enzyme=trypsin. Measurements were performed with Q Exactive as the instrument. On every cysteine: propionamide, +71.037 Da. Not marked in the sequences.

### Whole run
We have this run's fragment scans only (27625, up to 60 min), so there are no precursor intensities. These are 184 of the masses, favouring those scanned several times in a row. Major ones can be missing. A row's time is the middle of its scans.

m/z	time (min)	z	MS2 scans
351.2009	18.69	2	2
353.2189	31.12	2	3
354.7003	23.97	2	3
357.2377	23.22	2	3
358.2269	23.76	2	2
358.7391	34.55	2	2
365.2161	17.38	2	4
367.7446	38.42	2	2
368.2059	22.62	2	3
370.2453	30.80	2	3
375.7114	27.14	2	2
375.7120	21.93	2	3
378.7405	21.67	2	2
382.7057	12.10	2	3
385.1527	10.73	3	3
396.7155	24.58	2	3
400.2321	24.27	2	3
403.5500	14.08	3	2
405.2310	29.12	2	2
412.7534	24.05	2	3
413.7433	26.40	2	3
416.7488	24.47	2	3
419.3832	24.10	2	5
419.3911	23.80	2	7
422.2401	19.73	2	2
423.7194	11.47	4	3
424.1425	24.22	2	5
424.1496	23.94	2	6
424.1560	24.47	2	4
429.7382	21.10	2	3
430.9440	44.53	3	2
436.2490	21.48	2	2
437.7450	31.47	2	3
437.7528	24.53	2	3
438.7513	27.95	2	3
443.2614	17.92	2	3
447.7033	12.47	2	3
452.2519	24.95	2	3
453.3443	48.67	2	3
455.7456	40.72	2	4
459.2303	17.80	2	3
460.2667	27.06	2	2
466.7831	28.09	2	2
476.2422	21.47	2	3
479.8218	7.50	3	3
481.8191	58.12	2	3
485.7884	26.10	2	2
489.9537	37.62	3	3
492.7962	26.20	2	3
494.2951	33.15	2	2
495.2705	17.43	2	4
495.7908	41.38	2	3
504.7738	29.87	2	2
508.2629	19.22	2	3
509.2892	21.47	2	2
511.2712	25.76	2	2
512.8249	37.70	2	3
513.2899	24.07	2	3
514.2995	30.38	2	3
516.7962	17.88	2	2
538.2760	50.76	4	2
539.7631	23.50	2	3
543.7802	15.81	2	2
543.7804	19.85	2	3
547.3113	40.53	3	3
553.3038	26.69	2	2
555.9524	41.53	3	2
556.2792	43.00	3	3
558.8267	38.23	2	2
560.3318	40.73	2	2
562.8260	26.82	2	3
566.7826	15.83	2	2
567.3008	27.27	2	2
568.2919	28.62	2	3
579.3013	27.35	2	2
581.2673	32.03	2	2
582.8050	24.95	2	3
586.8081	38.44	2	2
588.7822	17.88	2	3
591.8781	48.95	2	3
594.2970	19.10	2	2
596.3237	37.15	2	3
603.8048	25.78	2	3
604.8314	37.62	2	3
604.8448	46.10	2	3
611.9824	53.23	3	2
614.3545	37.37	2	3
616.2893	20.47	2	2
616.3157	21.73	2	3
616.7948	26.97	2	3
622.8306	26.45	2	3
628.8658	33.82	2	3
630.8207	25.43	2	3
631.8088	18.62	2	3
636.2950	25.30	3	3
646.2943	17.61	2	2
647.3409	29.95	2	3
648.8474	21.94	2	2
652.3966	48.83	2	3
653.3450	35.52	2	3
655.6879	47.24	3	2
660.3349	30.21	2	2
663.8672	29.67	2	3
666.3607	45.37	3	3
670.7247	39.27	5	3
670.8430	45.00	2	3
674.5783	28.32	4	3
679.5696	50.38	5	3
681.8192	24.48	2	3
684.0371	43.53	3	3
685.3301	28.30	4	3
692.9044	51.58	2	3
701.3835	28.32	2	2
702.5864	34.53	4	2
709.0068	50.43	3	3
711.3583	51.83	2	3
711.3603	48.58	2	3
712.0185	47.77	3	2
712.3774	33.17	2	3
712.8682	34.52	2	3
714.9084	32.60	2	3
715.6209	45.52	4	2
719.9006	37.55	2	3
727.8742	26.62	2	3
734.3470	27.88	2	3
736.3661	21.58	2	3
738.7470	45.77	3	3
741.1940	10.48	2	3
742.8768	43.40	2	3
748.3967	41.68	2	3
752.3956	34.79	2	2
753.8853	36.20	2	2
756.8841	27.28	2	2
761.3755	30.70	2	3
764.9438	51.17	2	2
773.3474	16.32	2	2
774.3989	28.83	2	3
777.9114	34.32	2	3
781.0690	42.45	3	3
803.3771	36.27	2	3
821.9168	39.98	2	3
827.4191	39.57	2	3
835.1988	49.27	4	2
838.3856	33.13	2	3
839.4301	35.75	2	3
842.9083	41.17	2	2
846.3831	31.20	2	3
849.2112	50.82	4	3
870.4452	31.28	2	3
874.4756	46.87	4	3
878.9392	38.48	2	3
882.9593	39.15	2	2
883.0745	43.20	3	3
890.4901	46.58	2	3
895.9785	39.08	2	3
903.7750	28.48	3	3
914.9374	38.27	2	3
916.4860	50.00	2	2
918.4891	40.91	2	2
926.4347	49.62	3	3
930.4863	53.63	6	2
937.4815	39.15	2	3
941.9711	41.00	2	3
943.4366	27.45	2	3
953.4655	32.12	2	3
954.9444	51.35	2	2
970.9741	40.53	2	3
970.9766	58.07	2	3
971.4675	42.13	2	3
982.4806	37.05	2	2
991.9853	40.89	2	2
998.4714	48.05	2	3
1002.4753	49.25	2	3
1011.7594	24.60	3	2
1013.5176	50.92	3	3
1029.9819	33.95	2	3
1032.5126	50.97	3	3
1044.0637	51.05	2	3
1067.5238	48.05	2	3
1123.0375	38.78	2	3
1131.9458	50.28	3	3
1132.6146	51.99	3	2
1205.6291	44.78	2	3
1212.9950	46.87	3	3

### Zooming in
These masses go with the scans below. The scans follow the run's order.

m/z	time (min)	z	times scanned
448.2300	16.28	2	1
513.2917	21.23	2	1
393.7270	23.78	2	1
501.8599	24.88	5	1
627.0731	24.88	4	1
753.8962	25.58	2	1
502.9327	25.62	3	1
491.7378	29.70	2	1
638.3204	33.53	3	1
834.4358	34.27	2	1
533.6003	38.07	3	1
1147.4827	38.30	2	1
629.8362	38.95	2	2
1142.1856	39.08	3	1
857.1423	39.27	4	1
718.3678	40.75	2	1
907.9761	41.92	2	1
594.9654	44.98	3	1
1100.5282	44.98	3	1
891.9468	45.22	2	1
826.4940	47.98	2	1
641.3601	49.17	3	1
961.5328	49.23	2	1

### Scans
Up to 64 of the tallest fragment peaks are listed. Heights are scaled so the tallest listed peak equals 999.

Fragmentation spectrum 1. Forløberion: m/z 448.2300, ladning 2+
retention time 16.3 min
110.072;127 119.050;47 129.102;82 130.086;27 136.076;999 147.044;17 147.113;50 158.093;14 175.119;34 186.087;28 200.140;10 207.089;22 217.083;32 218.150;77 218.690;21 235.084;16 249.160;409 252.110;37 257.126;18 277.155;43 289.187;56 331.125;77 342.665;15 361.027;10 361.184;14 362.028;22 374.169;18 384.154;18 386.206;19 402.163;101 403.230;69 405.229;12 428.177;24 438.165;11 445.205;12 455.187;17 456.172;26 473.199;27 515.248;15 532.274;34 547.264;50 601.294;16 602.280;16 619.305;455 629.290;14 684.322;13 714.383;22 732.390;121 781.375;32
Annotated peaks: {"147.113": "y(1) +K", "218.150": "y(2) +A", "289.187": "y(3) +A", "403.230": "y(4) +N", "532.274": "y(5) +E", "619.305": "y(6) +S", "732.390": "y(7) +L", "277.155": "b(2) +YL", "129.102": "y(1)-18", "130.086": "y(1)-17", "200.140": "y(2)-18", "386.206": "y(4)-17", "515.248": "y(5)-17", "601.294": "y(6)-18", "602.280": "y(6)-17", "714.383": "y(7)-18", "249.160": "a(2)", "158.093": "NA-28 internal", "186.087": "NA internal", "217.083": "SE internal", "257.126": "NAA internal", "331.125": "SEN internal", "402.163": "SENA internal", "136.076": "imm. Y"}
Possible sequences:
1) YLSENAAK	almost certain

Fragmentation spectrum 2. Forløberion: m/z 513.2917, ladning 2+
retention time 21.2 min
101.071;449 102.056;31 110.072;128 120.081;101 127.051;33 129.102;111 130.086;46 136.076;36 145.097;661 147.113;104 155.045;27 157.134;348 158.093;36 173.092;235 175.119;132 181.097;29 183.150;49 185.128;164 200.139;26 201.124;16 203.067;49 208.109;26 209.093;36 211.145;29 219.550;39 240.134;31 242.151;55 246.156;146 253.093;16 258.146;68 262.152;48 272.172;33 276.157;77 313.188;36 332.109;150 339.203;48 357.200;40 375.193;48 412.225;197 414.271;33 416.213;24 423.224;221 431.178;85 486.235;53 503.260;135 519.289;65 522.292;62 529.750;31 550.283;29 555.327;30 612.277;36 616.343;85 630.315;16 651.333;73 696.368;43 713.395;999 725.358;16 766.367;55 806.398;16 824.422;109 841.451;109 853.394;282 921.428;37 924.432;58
Annotated peaks: {"175.119": "y(1) +R", "246.156": "y(2) +A", "503.260": "y(4) +QE", "616.343": "y(5) +I", "713.395": "y(6) +P", "357.200": "y(6)^2+", "841.451": "y(7) +Q", "185.128": "b(2) +AL", "313.188": "b(3) +Q", "158.093": "y(1)-17", "486.235": "y(4)-17", "696.368": "y(6)-17", "824.422": "y(7)-17", "412.225": "y(7)-18^2+", "157.134": "a(2)", "183.150": "PI-28 internal", "211.145": "PI internal", "242.151": "LQ internal", "339.203": "LQP internal", "101.071": "imm. Q", "102.056": "imm. E"}
Possible sequences:
1) ALQPIQEAR	almost certain

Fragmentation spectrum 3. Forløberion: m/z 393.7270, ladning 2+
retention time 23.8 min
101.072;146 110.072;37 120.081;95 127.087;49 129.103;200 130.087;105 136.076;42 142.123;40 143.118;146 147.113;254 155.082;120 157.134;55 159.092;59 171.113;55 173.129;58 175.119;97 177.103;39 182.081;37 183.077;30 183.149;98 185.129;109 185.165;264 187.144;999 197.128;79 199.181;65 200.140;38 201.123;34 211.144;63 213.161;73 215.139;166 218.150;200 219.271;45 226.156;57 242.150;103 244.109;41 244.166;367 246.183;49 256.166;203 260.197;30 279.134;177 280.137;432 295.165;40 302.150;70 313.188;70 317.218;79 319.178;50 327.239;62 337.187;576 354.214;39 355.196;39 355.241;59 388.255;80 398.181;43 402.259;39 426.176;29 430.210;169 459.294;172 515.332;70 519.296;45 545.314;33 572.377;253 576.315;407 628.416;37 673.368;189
Annotated peaks: {"147.113": "y(1) +K", "244.166": "y(2) +P", "519.296": "y(4) +FQ", "576.315": "y(5) +G", "673.368": "y(6) +P", "337.187": "y(6)^2+", "211.144": "b(2) +LP", "129.103": "y(1)-18", "130.087": "y(1)-17", "226.156": "y(2)-18", "354.214": "y(3)-18", "355.196": "y(3)-17", "183.149": "a(2)", "302.150": "PGF internal", "430.210": "PGFQ internal", "101.072": "imm. Q", "120.081": "imm. F"}
Possible sequences:
1) LPGFQPK	highly likely

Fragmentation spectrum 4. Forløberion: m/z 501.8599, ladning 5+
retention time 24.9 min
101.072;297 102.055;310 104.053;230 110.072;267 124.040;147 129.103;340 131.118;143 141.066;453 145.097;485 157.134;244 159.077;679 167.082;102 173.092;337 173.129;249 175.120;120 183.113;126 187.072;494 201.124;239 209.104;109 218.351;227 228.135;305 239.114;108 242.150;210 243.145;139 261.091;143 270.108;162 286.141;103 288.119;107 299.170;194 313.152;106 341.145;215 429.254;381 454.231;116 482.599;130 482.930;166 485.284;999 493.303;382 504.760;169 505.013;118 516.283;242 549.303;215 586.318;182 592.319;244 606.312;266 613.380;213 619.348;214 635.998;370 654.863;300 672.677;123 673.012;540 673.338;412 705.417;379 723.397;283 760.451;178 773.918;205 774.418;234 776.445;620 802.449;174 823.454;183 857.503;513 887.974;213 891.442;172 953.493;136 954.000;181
Annotated peaks: {"175.120": "y(1) +R", "485.284": "y(4) +PVN", "243.145": "y(4)^2+", "613.380": "y(5) +K", "760.451": "y(6) +F", "857.503": "y(7) +P", "429.254": "y(7)^2+", "493.303": "y(8)^2+ +K", "619.348": "y(10)^2+ +HD", "654.863": "y(11)^2+ +A", "723.397": "y(12)^2+ +H", "482.599": "y(12)^3+", "773.918": "y(13)^2+ +T", "516.283": "y(13)^3+", "823.454": "y(14)^2+ +V", "549.303": "y(14)^3+", "887.974": "y(15)^2+ +E", "592.319": "y(15)^3+", "953.493": "y(16)^2+ +M", "635.998": "y(16)^3+", "187.072": "b(2) +GE", "288.119": "b(3) +T", "270.108": "b(3)-18", "341.145": "b(4)-18", "454.231": "b(5)-18", "159.077": "a(2)", "145.097": "TA-28 internal", "173.092": "TA internal", "173.129": "VT-28 internal", "183.113": "VT-18 internal", "201.124": "VT internal", "209.104": "HA internal", "239.114": "TH internal", "242.150": "LQ internal", "261.091": "ME internal", "101.072": "imm. Q", "102.055": "imm. E", "104.053": "imm. M", "110.072": "imm. H", "482.930": "y(12)^3+ isotope", "774.418": "y(13)^2+ isotope", "954.000": "y(16)^2+ isotope"}
Possible sequences:
1) GETALQMEVTHAHDKPFKPVNR	almost certain

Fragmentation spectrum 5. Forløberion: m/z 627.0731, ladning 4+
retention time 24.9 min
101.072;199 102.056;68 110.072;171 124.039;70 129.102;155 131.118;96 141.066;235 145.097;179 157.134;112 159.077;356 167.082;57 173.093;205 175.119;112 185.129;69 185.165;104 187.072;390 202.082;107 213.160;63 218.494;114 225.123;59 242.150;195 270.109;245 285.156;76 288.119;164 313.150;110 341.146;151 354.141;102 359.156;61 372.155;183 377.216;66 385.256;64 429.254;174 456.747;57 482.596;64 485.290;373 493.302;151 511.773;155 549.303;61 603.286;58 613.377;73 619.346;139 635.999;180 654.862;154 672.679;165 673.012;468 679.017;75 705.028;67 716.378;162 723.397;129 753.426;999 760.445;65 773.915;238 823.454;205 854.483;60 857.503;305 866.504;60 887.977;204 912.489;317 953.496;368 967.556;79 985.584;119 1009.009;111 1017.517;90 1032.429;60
The same neutral mass as scan 4, at another charge and at about the same time. Shared peaks include that scan's y(12)^2+, y(12)^3+, y(13)^2+, y(14)^2+, y(14)^3+, y(15)^2+, y(16)^2+ and y(16)^3+.
Annotated peaks: {"175.119": "y(1) +R", "485.290": "y(4) +PVN", "613.377": "y(5) +K", "760.445": "y(6) +F", "857.503": "y(7) +P", "429.254": "y(7)^2+", "985.584": "y(8) +K", "493.302": "y(8)^2+", "619.346": "y(10)^2+ +HD", "654.862": "y(11)^2+ +A", "723.397": "y(12)^2+ +H", "482.596": "y(12)^3+", "773.915": "y(13)^2+ +T", "823.454": "y(14)^2+ +V", "549.303": "y(14)^3+", "887.977": "y(15)^2+ +E", "953.496": "y(16)^2+ +M", "635.999": "y(16)^3+", "1017.517": "y(17)^2+ +Q", "716.378": "y(18)^3+ +L", "187.072": "b(2) +GE", "288.119": "b(3) +T", "359.156": "b(4) +A", "1009.009": "y(17)-17^2+", "270.109": "b(3)-18", "341.146": "b(4)-18", "159.077": "a(2)", "145.097": "TA-28 internal", "157.134": "AL-28 internal", "173.093": "TA internal", "185.129": "AL internal", "242.150": "LQ internal", "101.072": "imm. Q", "102.056": "imm. E", "110.072": "imm. H"}
Possible sequences:
1) GETALQMEVTHAHDKPFKPVNR	almost certain

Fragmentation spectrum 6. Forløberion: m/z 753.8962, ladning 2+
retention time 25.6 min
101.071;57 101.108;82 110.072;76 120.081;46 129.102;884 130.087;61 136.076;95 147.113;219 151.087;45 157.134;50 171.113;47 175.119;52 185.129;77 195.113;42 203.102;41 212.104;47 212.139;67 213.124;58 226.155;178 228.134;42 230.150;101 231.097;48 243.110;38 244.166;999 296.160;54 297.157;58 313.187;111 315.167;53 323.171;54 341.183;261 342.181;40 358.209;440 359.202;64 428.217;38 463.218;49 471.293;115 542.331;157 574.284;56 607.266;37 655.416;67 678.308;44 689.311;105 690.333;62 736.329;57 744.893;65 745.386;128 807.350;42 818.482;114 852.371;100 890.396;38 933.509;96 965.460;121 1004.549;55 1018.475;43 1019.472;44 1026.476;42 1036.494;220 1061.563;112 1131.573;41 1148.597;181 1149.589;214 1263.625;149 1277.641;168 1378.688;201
Annotated peaks: {"147.113": "y(1) +K", "244.166": "y(2) +P", "358.209": "y(3) +N", "471.293": "y(4) +I", "542.331": "y(5) +A", "655.416": "y(6) +L", "818.482": "y(7) +Y", "933.509": "y(8) +D", "1004.549": "y(9) +A", "1061.563": "y(10) +G", "1148.597": "y(11) +S", "1277.641": "y(12) +E", "1378.688": "y(13) +T", "230.150": "b(2) +KT", "574.284": "b(6)", "689.311": "b(7) +D", "852.371": "b(8) +Y", "965.460": "b(9) +L", "1036.494": "b(10) +A", "1149.589": "b(11) +I", "1263.625": "b(12) +N", "129.102": "y(1)-18", "130.087": "y(1)-17", "226.155": "y(2)-18", "212.139": "b(2)-18", "213.124": "b(2)-17", "341.183": "b(3)-18", "428.217": "b(4)-18", "1019.472": "b(10)-17", "1131.573": "b(11)-18", "101.108": "a(1)", "744.893": "p-18^2+", "745.386": "p-17^2+", "157.134": "LA-28 internal", "185.129": "LA internal", "203.102": "TE-28 internal", "212.104": "NP internal", "228.134": "IN internal", "231.097": "TE internal", "463.218": "ADYL internal", "136.076": "imm. Y"}
Possible sequences:
1) KTESGADYLAINPK	almost certain

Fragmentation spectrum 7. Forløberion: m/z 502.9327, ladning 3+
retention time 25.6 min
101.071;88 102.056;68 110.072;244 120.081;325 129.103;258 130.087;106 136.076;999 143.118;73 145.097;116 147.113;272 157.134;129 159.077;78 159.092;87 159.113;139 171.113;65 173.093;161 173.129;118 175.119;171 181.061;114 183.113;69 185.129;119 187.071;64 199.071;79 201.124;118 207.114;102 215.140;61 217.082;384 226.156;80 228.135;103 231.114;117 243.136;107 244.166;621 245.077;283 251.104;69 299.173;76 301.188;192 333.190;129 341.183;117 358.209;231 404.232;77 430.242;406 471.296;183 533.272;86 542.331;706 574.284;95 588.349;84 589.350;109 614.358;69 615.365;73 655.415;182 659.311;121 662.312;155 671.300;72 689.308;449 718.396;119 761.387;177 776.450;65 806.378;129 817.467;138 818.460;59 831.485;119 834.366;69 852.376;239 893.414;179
The same neutral mass as scan 6, in a different charge state and at about the same time. The peaks in common include scan 6's b(7), b(8), y(1), y(2), y(3), y(4), y(5) and y(6).
Annotated peaks: {"147.113": "y(1) +K", "244.166": "y(2) +P", "358.209": "y(3) +N", "471.296": "y(4) +I", "542.331": "y(5) +A", "655.415": "y(6) +L", "574.284": "b(6)", "689.308": "b(7) +D", "852.376": "b(8) +Y", "129.103": "y(1)-18", "130.087": "y(1)-17", "226.156": "y(2)-18", "341.183": "b(3)-18", "671.300": "b(7)-18", "834.366": "b(8)-18", "299.173": "AIN internal", "102.056": "imm. E", "136.076": "imm. Y"}
Possible sequences:
1) KTESGADYLAINPK	almost certain

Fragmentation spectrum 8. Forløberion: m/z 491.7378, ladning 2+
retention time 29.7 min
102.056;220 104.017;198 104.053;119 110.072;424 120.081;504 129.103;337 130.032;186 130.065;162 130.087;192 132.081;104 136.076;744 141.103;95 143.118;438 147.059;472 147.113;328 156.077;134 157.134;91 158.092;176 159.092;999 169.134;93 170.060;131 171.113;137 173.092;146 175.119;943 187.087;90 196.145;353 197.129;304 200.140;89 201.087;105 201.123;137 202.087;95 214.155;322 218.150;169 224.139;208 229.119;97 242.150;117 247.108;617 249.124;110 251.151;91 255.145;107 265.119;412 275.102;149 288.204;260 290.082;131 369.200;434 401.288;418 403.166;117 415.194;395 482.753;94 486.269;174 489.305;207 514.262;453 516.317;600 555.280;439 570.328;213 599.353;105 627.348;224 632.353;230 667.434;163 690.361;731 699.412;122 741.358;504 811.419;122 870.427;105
Annotated peaks: {"175.119": "y(1) +R", "288.204": "y(2) +L", "401.288": "y(3) +L", "516.317": "y(4) +D", "690.361": "y(5) +C", "158.092": "y(1)-17", "275.102": "b(2)-18", "102.056": "a(1)", "265.119": "a(2)", "403.166": "CDL internal", "136.076": "imm. Y"}
Possible sequences:
1) EYCDLLR	highly likely
Likely interfering peptide: REEVIENLGTIAK (3+), giving y(1) 147.113, y(2) 218.150, b(3) 415.194, y(5) 489.305, b(4) 514.262, b(5) 627.348, b(7) 870.427

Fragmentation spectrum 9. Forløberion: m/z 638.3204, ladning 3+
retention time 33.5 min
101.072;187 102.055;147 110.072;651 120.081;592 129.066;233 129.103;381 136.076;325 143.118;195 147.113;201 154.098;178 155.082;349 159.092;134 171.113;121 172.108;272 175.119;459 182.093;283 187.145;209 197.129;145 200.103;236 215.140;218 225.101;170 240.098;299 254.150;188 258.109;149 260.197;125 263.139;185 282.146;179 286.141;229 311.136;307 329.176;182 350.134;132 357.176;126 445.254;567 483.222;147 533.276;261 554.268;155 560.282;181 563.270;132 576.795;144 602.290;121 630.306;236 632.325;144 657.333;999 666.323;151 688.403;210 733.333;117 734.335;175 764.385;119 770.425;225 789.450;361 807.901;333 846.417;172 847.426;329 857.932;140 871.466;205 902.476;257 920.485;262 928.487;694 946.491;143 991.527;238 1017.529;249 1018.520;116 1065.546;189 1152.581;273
Annotated peaks: {"175.119": "y(1) +R", "445.254": "y(4) +AQA", "560.282": "y(5) +D", "657.333": "y(6) +P", "770.425": "y(7) +L", "871.466": "y(8) +T", "928.487": "y(9) +G", "1065.546": "y(10) +H", "533.276": "y(10)^2+", "1152.581": "y(11) +S", "576.795": "y(11)^2+", "764.385": "y(14)^2+ +DFI", "807.901": "y(15)^2+ +S", "200.103": "b(2) +QA", "182.093": "b(2)-18", "282.146": "b(3)-17", "483.222": "b(5)-18", "563.270": "b(11)-18^2+", "101.072": "a(1)", "172.108": "a(2)", "632.325": "p-18^3+", "143.118": "AV-28 internal", "171.113": "AV internal", "187.145": "TL-28 internal", "197.129": "TL-18 internal", "215.140": "TL internal", "225.101": "SH internal", "350.134": "SDF internal", "110.072": "imm. H", "120.081": "imm. F"}
Possible sequences:
1) QAVSDFISHGTLPDAQAR	almost certain

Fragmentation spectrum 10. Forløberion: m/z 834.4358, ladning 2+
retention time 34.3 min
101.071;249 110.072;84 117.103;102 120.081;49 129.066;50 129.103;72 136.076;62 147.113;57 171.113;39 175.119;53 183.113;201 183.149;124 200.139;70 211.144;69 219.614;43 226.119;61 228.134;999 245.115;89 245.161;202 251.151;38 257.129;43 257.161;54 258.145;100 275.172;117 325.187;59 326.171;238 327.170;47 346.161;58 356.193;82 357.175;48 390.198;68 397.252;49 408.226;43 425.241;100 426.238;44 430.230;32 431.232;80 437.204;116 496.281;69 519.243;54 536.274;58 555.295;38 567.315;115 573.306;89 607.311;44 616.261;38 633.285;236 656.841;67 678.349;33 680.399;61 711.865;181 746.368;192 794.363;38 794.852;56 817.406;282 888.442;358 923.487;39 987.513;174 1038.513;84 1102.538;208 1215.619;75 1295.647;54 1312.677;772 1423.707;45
Annotated peaks: {"147.113": "y(1) +K", "275.172": "y(2) +Q", "390.198": "y(3) +D", "519.243": "y(4) +E", "633.285": "y(5) +N", "746.368": "y(6) +L", "817.406": "y(7) +A", "888.442": "y(8) +A", "987.513": "y(9) +V", "1102.538": "y(10) +D", "1215.619": "y(11) +L", "1312.677": "y(12) +P", "656.841": "y(12)^2+", "129.066": "b(2) +GA", "228.134": "b(3) +V", "356.193": "b(4) +Q", "129.103": "y(1)-18", "257.161": "y(2)-18", "258.145": "y(2)-17", "616.261": "y(5)-17", "1295.647": "y(12)-17", "1423.707": "y(13)-17", "711.865": "y(13)-18^2+", "101.071": "a(2)", "200.139": "a(3)", "171.113": "AV internal", "183.149": "PL-28 internal", "211.144": "PL internal", "226.119": "QP internal", "325.187": "VQP internal", "326.171": "PLD internal", "357.175": "LNE internal", "425.241": "PLDV internal", "496.281": "PLDVA internal", "567.315": "PLDVAA internal"}
Possible sequences:
1) GAVQPLDVAALNEDQK	almost certain

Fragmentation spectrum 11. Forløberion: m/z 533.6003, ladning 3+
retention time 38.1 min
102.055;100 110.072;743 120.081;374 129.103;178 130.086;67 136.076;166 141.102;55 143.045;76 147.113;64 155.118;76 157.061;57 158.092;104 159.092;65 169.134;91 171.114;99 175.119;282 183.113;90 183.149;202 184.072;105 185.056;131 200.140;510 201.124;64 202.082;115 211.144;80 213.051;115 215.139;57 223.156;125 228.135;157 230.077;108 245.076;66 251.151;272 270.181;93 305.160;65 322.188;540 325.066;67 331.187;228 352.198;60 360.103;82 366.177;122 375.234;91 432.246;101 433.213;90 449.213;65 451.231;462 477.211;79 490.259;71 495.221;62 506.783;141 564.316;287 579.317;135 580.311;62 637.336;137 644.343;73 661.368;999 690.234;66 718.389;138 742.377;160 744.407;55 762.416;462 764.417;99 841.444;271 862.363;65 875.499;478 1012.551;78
Annotated peaks: {"175.119": "y(1) +R", "322.188": "y(2) +F", "451.231": "y(3) +E", "564.316": "y(4) +I", "661.368": "y(5) +P", "331.187": "y(5)^2+", "762.416": "y(6) +T", "875.499": "y(7) +L", "1012.551": "y(8) +H", "506.783": "y(8)^2+", "230.077": "b(2) +ND", "158.092": "y(1)-17", "305.160": "y(2)-17", "644.343": "y(5)-17", "744.407": "y(6)-18", "213.051": "b(2)-17", "202.082": "a(2)", "183.149": "PI-28 internal", "211.144": "PI internal", "215.139": "LT internal", "223.156": "LH-28 internal", "245.076": "DE internal", "251.151": "LH internal", "352.198": "HLT internal", "360.103": "DED internal", "366.177": "DLH internal", "495.221": "EDLH internal", "102.055": "imm. E", "110.072": "imm. H", "120.081": "imm. F"}
Possible sequences:
1) NDEDLHLTPIEFR	almost certain

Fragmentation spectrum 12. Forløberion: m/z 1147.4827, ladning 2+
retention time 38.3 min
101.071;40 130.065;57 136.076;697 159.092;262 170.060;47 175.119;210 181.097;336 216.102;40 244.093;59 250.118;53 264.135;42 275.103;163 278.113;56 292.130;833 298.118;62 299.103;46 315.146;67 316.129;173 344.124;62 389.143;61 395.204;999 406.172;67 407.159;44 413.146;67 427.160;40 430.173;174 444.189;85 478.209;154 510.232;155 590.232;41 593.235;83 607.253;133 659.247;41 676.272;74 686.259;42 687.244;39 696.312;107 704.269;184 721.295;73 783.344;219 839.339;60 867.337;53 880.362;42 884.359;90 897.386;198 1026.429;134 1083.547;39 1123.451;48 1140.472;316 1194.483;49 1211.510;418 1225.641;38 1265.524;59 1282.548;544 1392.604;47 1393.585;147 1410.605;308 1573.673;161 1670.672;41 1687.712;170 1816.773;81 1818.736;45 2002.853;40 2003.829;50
Annotated peaks: {"175.119": "y(1) +R", "395.204": "y(3) +GY", "510.232": "y(4) +D", "696.312": "y(5) +W", "783.344": "y(6) +S", "897.386": "y(7) +N", "1026.429": "y(8) +E", "1140.472": "y(9) +N", "1211.510": "y(10) +A", "1282.548": "y(11) +A", "1410.605": "y(12) +Q", "1573.673": "y(13) +Y", "1687.712": "y(14) +N", "292.130": "b(2) +YQ", "478.209": "b(3) +W", "607.253": "b(4) +E", "721.295": "b(5) +N", "884.359": "b(6) +Y", "880.362": "y(7)-17", "1123.451": "y(9)-17", "1194.483": "y(10)-17", "1265.524": "y(11)-17", "1392.604": "y(12)-18", "1393.585": "y(12)-17", "1670.672": "y(14)-17", "275.103": "b(2)-17", "704.269": "b(5)-17", "867.337": "b(6)-17", "264.135": "a(2)", "244.093": "EN internal", "250.118": "NY-28 internal", "278.113": "NY internal", "298.118": "WE-18 internal", "315.146": "QW internal", "316.129": "WE internal", "389.143": "SWD internal", "406.172": "NYQ internal", "407.159": "ENY internal", "430.173": "WEN internal", "444.189": "QWE internal", "593.235": "WENY internal", "101.071": "imm. Q", "136.076": "imm. Y", "159.092": "imm. W"}
Possible sequences:
1) YQWENYQAANENSWDGYR	almost certain

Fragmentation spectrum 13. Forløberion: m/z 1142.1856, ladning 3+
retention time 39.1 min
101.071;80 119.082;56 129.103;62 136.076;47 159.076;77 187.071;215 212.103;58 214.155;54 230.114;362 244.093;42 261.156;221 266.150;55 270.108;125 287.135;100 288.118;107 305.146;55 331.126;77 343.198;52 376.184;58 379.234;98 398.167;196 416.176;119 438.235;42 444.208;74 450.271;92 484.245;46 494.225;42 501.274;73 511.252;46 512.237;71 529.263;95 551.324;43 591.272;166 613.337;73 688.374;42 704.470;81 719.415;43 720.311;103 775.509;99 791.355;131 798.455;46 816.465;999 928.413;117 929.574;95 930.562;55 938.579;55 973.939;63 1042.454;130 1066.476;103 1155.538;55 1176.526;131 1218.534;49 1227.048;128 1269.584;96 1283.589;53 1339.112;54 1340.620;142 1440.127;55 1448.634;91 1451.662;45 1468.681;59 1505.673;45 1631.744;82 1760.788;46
Annotated peaks: {"261.156": "y(2) +NK", "376.184": "y(3) +D", "591.272": "y(5) +SQ", "720.311": "y(6) +E", "791.355": "y(7) +A", "928.413": "y(8) +H", "1042.454": "y(9) +N", "1155.538": "y(10) +L", "1269.584": "y(11) +N", "1340.620": "y(12) +A", "1468.681": "y(13) +Q", "1631.744": "y(14) +Y", "1760.788": "y(15) +E", "973.939": "y(16)^2+ +W", "1066.476": "y(18)^2+ +GQ", "1176.526": "y(20)^2+ +GY", "1227.048": "y(21)^2+ +T", "1283.589": "y(22)^2+ +L", "1448.634": "y(25)^2+ +SDQ", "187.071": "b(2) +GE", "288.118": "b(3) +T", "416.176": "b(4) +Q", "529.263": "b(5) +I", "129.103": "y(1)-18", "287.135": "y(5)-18^2+", "1451.662": "y(13)-17", "1218.534": "y(21)-17^2+", "1339.112": "y(23)-17^2+", "1440.127": "y(25)-17^2+", "270.108": "b(3)-18", "398.167": "b(4)-18", "511.252": "b(5)-18", "512.237": "b(5)-17", "159.076": "a(2)", "212.103": "TQ-18 internal", "230.114": "TQ internal", "244.093": "DQ internal", "331.126": "SDQ internal", "343.198": "TQI internal", "444.208": "QISD internal", "101.071": "imm. Q", "136.076": "imm. Y"}
Possible sequences:
1) GETQISDQLTGYGQWEYQANLNHAESQDNK	almost certain

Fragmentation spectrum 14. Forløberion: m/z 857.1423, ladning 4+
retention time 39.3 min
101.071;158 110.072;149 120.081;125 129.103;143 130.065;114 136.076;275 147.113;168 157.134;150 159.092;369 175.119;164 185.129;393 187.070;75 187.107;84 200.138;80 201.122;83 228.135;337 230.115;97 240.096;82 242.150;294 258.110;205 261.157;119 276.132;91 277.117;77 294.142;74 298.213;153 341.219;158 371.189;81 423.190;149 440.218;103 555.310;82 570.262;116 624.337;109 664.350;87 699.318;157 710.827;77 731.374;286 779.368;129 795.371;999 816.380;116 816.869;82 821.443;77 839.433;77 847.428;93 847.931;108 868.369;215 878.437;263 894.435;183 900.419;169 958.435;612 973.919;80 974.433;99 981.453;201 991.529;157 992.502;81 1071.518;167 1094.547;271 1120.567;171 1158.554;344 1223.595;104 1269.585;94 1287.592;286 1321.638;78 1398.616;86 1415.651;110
Annotated peaks: {"147.113": "y(1) +K", "261.157": "y(2) +N", "1269.585": "y(11)", "816.380": "y(14)^2+ +YQA", "973.919": "y(16)^2+ +WE", "187.070": "b(2) +GE", "129.103": "y(1)-18", "101.071": "imm. Q", "110.072": "imm. H", "136.076": "imm. Y", "159.092": "imm. W"}
Possible sequences:
1) GETQISDQLTGYGQWEYQANLNHAESQDNK isolated at M+1	about even

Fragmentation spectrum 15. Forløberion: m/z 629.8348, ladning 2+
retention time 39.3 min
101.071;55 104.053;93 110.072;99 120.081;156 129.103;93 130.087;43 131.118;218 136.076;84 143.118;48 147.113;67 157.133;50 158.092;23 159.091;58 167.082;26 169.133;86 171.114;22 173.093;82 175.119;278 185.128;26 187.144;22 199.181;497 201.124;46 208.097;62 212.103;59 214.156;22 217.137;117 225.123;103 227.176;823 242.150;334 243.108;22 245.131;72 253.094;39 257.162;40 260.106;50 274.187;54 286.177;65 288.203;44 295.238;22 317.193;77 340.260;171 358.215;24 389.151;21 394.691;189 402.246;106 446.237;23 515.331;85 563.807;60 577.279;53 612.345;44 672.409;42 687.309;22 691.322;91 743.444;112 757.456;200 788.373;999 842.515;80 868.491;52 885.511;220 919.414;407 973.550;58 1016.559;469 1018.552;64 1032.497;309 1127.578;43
Annotated peaks: {"175.119": "y(1) +R", "317.193": "y(3) +AA", "446.237": "y(4) +E", "577.279": "y(5) +M", "691.322": "y(6) +N", "788.373": "y(7) +P", "394.691": "y(7)^2+", "919.414": "y(8) +M", "1032.497": "y(9) +I", "227.176": "b(2) +LL", "340.260": "b(3) +I", "158.092": "y(1)-17", "1127.578": "y(10)-18", "199.181": "a(2)", "212.103": "PN internal", "217.137": "IM-28 internal", "245.131": "IM internal", "358.215": "LIM internal", "104.053": "imm. M"}
Possible sequences:
1) LLIMPNMEAAR	almost certain

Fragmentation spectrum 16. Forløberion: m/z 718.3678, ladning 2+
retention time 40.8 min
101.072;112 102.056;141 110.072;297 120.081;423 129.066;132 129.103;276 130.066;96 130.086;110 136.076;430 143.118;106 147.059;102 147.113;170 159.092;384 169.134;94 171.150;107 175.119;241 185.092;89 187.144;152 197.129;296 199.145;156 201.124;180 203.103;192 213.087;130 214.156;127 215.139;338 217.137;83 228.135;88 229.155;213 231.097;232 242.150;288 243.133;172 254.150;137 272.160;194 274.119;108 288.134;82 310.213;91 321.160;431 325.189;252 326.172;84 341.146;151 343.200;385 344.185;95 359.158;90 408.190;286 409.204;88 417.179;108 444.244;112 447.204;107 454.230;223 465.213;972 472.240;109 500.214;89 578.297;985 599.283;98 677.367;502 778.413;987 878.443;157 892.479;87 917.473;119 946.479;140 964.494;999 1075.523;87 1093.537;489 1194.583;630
Annotated peaks: {"147.113": "y(1) +K", "321.160": "y(2) +C", "408.190": "y(3) +S", "465.213": "y(4) +G", "578.297": "y(5) +L", "677.367": "y(6) +V", "778.413": "y(7) +T", "964.494": "y(8) +W", "1093.537": "y(9) +E", "1194.583": "y(10) +T", "129.066": "b(2) +AG", "242.150": "b(3) +I", "343.200": "b(4) +T", "472.240": "b(5) +E", "129.103": "y(1)-18", "130.086": "y(1)-17", "447.204": "y(4)-18", "946.479": "y(8)-18", "1075.523": "y(9)-18", "325.189": "b(4)-18", "454.230": "b(5)-18", "101.072": "a(2)", "214.156": "a(3)", "444.244": "a(5)", "187.144": "IT-28 internal", "197.129": "IT-18 internal", "201.124": "TV internal", "203.103": "TE-28 internal", "213.087": "TE-18 internal", "215.139": "IT internal", "231.097": "TE internal", "254.150": "GIT-18 internal", "272.160": "GIT internal", "288.134": "WT internal", "417.179": "TEW internal", "102.056": "imm. E", "159.092": "imm. W"}
Possible sequences:
1) AGITEWTVLGSCK	almost certain

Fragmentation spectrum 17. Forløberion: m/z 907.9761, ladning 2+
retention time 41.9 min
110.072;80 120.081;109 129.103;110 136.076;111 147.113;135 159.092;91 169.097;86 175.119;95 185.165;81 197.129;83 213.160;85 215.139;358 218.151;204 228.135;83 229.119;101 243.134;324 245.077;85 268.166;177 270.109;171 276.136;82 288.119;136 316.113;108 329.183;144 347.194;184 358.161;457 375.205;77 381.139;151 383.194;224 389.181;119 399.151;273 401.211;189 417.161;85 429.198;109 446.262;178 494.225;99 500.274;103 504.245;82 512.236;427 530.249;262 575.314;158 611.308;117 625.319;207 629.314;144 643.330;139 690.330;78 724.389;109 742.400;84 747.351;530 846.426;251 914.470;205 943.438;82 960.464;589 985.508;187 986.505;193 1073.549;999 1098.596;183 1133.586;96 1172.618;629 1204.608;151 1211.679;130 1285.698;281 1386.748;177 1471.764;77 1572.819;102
Annotated peaks: {"147.113": "y(1) +K", "218.151": "y(2) +A", "347.194": "y(3) +E", "446.262": "y(4) +V", "690.330": "y(6) +DE", "747.351": "y(7) +G", "846.426": "y(8) +V", "960.464": "y(9) +N", "1073.549": "y(10) +L", "1172.618": "y(11) +V", "1285.698": "y(12) +L", "1386.748": "y(13) +T", "1572.819": "y(15) +DA", "243.134": "b(2) +IE", "358.161": "b(3) +D", "429.198": "b(4) +A", "530.249": "b(5) +T", "643.330": "b(6) +L", "742.400": "b(7) +V", "129.103": "y(1)-18", "329.183": "y(3)-18", "943.438": "y(9)-17", "512.236": "b(5)-18", "625.319": "b(6)-18", "724.389": "b(7)-18", "215.139": "a(2)", "185.165": "LV-28 internal", "213.160": "LV internal", "228.135": "LN internal", "229.119": "EV internal", "245.077": "ED internal", "270.109": "DAT-18 internal", "288.119": "DAT internal", "316.113": "EDA internal", "417.161": "EDAT internal"}
Possible sequences:
1) IEDATLVLNVGDEVEAK	almost certain
Likely interfering peptide: QFVEVIIAPNVTQEAR (2+), giving y(1) 175.119, b(2) 276.136, b(3) 375.205, b(4) 504.245, y(8) 914.470, y(9) 985.508, y(10) 1098.596, y(11) 1211.679

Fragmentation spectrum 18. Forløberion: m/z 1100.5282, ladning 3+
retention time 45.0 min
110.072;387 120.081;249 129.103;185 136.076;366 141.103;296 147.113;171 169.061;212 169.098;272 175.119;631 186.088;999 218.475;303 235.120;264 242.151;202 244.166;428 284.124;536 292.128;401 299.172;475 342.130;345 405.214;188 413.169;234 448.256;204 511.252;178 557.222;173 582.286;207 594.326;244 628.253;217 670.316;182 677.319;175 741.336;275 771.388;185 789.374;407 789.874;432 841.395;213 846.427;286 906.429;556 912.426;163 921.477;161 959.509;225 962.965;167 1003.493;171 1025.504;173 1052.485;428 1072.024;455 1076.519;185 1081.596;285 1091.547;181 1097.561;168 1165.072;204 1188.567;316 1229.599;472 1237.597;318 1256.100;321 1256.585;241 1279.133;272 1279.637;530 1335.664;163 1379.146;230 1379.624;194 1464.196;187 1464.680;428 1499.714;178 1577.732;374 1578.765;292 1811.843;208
Annotated peaks: {"175.119": "y(1) +R", "1052.485": "y(9)", "1237.597": "y(11) +GK", "1577.732": "y(14) +PQD", "789.374": "y(14)^2+", "1811.843": "y(16) +PH", "906.429": "y(16)^2+", "962.965": "y(17)^2+ +L", "1072.024": "y(19)^2+ +FA", "1165.072": "y(21)^2+ +SV", "1229.599": "y(22)^2+ +E", "1279.133": "y(23)^2+ +V", "1335.664": "y(24)^2+ +L", "169.098": "b(2) +AP", "413.169": "b(4) +ED", "628.253": "b(6) +SQ", "741.336": "b(7) +L", "582.286": "y(10)-17^2+", "141.103": "a(2)", "342.130": "PED internal", "405.214": "SVFA internal", "557.222": "PEDSQ internal", "110.072": "imm. H", "120.081": "imm. F", "136.076": "imm. Y", "789.874": "y(14)^2+ isotope", "1279.637": "y(23)^2+ isotope"}
Possible sequences:
1) APEDSQLVESVFALPHPQDGKPVYGMSQDR isolated at M+2	more likely than not
2) APEDSQ(deam)LVESVFALPHPQDGKPVYGMSQDR isolated at M+1	less likely
Either deamidation, or the instrument picked a heavier isotope.

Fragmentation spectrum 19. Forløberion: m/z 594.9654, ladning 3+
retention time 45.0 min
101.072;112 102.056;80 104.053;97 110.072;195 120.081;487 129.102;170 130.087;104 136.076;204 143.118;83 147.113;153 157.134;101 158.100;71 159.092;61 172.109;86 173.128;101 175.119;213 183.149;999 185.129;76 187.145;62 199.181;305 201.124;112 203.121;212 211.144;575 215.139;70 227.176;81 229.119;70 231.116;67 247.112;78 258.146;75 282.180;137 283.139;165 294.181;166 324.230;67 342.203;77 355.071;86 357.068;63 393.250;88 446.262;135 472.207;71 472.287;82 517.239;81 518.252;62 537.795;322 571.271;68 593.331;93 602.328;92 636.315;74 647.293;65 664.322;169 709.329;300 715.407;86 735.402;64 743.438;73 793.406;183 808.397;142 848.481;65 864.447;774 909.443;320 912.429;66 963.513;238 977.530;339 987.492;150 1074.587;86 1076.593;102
Annotated peaks: {"175.119": "y(1) +R", "709.329": "y(5)", "808.397": "y(6) +V", "909.443": "y(7) +T", "283.139": "b(3) +PGQ", "517.239": "b(5) +SF", "647.293": "b(6)-17", "101.072": "imm. Q", "102.056": "imm. E", "120.081": "imm. F", "136.076": "imm. Y"}
Possible sequences:
1) PGQSFFPLTVNYQER	highly likely

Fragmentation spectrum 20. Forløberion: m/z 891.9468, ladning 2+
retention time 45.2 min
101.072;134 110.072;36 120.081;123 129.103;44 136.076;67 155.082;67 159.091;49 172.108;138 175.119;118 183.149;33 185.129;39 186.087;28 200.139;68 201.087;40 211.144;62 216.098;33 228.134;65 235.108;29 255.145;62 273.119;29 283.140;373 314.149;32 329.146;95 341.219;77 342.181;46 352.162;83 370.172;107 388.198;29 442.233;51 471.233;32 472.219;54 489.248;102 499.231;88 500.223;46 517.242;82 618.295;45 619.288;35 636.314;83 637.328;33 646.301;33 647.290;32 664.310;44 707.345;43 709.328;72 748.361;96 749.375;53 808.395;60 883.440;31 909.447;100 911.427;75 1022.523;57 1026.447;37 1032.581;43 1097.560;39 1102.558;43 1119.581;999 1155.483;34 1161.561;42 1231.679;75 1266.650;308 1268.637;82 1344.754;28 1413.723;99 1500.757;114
The same neutral mass as scan 19, at another charge and at about the same time. Recurring here: that scan's b(3), b(5), y(1), y(5), y(6) and y(7).
Annotated peaks: {"175.119": "y(1) +R", "709.328": "y(5)", "808.395": "y(6) +V", "909.447": "y(7) +T", "1022.523": "y(8) +L", "1119.581": "y(9) +P", "1266.650": "y(10) +F", "1413.723": "y(11) +F", "1500.757": "y(12) +S", "155.082": "b(2) +PG", "283.140": "b(3) +Q", "370.172": "b(4) +S", "517.242": "b(5) +F", "664.310": "b(6) +F", "1102.558": "y(9)-17", "352.162": "b(4)-18", "499.231": "b(5)-18", "646.301": "b(6)-18", "255.145": "a(3)", "489.248": "a(5)", "636.314": "a(6)", "883.440": "p-17^2+", "183.149": "PL-28 internal", "186.087": "GQ internal", "211.144": "PL internal", "216.098": "QS internal", "235.108": "SF internal", "273.119": "GQS internal", "101.072": "imm. Q", "120.081": "imm. F", "136.076": "imm. Y"}
Possible sequences:
1) PGQSFFPLTVNYQER	almost certain

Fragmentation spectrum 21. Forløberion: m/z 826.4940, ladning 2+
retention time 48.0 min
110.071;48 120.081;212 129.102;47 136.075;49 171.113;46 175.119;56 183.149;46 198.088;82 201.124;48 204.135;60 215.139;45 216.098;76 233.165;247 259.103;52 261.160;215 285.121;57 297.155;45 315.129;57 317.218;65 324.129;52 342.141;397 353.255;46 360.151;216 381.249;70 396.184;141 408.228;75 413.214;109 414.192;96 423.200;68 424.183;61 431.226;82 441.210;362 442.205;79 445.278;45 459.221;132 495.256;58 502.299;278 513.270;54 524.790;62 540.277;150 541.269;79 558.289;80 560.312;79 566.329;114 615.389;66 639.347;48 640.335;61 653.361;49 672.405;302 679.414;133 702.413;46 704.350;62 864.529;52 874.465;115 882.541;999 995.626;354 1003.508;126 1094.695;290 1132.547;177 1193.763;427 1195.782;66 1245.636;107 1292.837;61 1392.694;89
Annotated peaks: {"204.135": "y(2) +GK", "317.218": "y(3) +L", "445.278": "y(4) +Q", "502.299": "y(5) +G", "615.389": "y(6) +I", "672.405": "y(7) +G", "882.541": "y(9) +PI", "995.626": "y(10) +L", "1094.695": "y(11) +V", "1193.763": "y(12) +V", "1292.837": "y(13) +V", "259.103": "b(3) +GSN", "360.151": "b(4) +T", "459.221": "b(5) +V", "558.289": "b(6) +V", "129.102": "y(1)-18", "342.141": "b(4)-18", "441.210": "b(5)-18", "540.277": "b(6)-18", "639.347": "b(7)-18", "640.335": "b(7)-17", "431.226": "a(5)", "171.113": "IG internal", "198.088": "NT-18 internal", "201.124": "TV internal", "216.098": "NT internal", "381.249": "LPIG internal", "566.329": "PIGIGQ internal"}
Possible sequences:
1) GSNTVVVLPIGIGQLGK	almost certain
Likely interfering peptide: FIFLEEGDVVEVTR (2+), giving y(1) 175.119, b(2) 261.160, b(3) 408.228, y(6) 702.413, y(8) 874.465, y(9) 1003.508, y(10) 1132.547, y(11) 1245.636, y(12) 1392.694

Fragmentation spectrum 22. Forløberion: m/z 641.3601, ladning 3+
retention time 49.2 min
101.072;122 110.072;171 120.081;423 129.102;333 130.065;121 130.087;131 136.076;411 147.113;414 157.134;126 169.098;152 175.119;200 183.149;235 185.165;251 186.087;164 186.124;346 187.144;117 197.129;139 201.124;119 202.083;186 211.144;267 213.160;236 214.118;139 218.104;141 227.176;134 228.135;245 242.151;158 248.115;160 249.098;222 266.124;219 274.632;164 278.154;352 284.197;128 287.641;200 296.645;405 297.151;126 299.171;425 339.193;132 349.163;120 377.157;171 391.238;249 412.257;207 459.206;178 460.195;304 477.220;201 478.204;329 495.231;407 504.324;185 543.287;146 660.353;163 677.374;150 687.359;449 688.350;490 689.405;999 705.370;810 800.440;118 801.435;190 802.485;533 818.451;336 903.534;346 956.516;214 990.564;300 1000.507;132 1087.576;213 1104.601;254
Annotated peaks: {"147.113": "y(1) +K", "278.154": "y(2) +M", "391.238": "y(3) +L", "504.324": "y(4) +L", "689.405": "y(6) +GQ", "802.485": "y(7) +L", "903.534": "y(8) +T", "990.564": "y(9) +S", "1104.601": "y(10) +N", "266.124": "b(2) +QH", "495.231": "b(5) +GAT", "248.115": "b(5)^2+", "296.645": "b(6)^2+ +P", "705.370": "b(7) +L", "818.451": "b(8) +L", "129.102": "y(1)-18", "130.087": "y(1)-17", "1087.576": "y(10)-17", "249.098": "b(2)-17", "377.157": "b(4)-17", "477.220": "b(5)-18", "478.204": "b(5)-17", "287.641": "b(6)-18^2+", "687.359": "b(7)-18", "688.350": "b(7)-17", "800.440": "b(8)-18", "801.435": "b(8)-17", "101.072": "a(1)", "677.374": "a(7)", "183.149": "PL-28 internal", "186.087": "GQ internal", "202.083": "NS internal", "211.144": "PL internal", "227.176": "LL internal", "228.135": "LN internal", "242.151": "QL internal", "299.171": "LGQ internal", "412.257": "LGQL internal", "110.072": "imm. H"}
Possible sequences:
1) QHGATPLLNSTLGQLLMK	almost certain

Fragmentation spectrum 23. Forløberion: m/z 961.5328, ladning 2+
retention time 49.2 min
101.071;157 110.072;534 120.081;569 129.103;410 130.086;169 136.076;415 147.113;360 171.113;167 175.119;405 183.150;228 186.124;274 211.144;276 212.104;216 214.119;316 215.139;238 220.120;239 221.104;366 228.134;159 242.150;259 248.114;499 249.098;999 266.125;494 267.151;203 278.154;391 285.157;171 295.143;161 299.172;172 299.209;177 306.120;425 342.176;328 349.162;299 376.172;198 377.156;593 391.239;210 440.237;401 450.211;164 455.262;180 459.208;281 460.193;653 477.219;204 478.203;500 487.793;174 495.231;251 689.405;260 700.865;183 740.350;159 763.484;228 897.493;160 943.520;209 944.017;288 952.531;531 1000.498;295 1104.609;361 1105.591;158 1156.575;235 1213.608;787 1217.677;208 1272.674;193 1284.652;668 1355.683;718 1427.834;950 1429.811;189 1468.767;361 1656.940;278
The same neutral mass as scan 22, in a different charge state and at about the same time. Shared peaks include scan 22's b(2), b(5), y(1), y(2), y(3), y(6) and y(10).
Annotated peaks: {"147.113": "y(1) +K", "278.154": "y(2) +M", "391.239": "y(3) +L", "689.405": "y(6) +GQL", "1104.609": "y(10)", "1427.834": "y(13) +PLL", "1656.940": "y(16) +GAT", "897.493": "y(17)^2+ +H", "266.125": "b(2) +QH", "495.231": "b(5) +GAT", "129.103": "y(1)-18", "130.086": "y(1)-17", "248.114": "b(2)-18", "249.098": "b(2)-17", "306.120": "b(3)-17", "376.172": "b(4)-18", "377.156": "b(4)-17", "477.219": "b(5)-18", "478.203": "b(5)-17", "1272.674": "b(13)-18", "700.865": "b(14)-18^2+", "101.071": "a(1)", "952.531": "p-18^2+", "171.113": "LG internal", "183.150": "PL-28 internal", "211.144": "PL internal", "215.139": "TL internal", "228.134": "LN internal", "242.150": "QL internal", "299.172": "LGQ internal", "110.072": "imm. H"}
Possible sequences:
1) QHGATPLLNSTLGQLLMK	almost certain

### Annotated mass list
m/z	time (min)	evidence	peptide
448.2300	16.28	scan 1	YLSENAAK
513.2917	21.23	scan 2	ALQPIQEAR
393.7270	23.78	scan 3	LPGFQPK
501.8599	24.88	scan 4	GETALQMEVTHAHDKPFKPVNR
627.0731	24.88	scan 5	GETALQMEVTHAHDKPFKPVNR
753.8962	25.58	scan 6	KTESGADYLAINPK
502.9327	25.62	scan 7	KTESGADYLAINPK
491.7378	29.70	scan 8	EYCDLLR
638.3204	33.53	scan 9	QAVSDFISHGTLPDAQAR
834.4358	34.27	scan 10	GAVQPLDVAALNEDQK
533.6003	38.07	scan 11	NDEDLHLTPIEFR
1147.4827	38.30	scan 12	YQWENYQAANENSWDGYR
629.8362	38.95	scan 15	LLIMPNMEAAR
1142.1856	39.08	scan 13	GETQISDQLTGYGQWEYQANLNHAESQDNK
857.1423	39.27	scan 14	GETQISDQLTGYGQWEYQANLNHAESQDNK isolated at M+1 (uncertain)
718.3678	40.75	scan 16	AGITEWTVLGSCK
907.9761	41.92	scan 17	IEDATLVLNVGDEVEAK
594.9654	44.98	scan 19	PGQSFFPLTVNYQER
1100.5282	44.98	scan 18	APEDSQLVESVFALPHPQDGKPVYGMSQDR isolated at M+2 (uncertain)
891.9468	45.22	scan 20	PGQSFFPLTVNYQER
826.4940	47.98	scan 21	GSNTVVVLPIGIGQLGK
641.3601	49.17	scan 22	QHGATPLLNSTLGQLLMK
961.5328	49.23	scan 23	QHGATPLLNSTLGQLLMK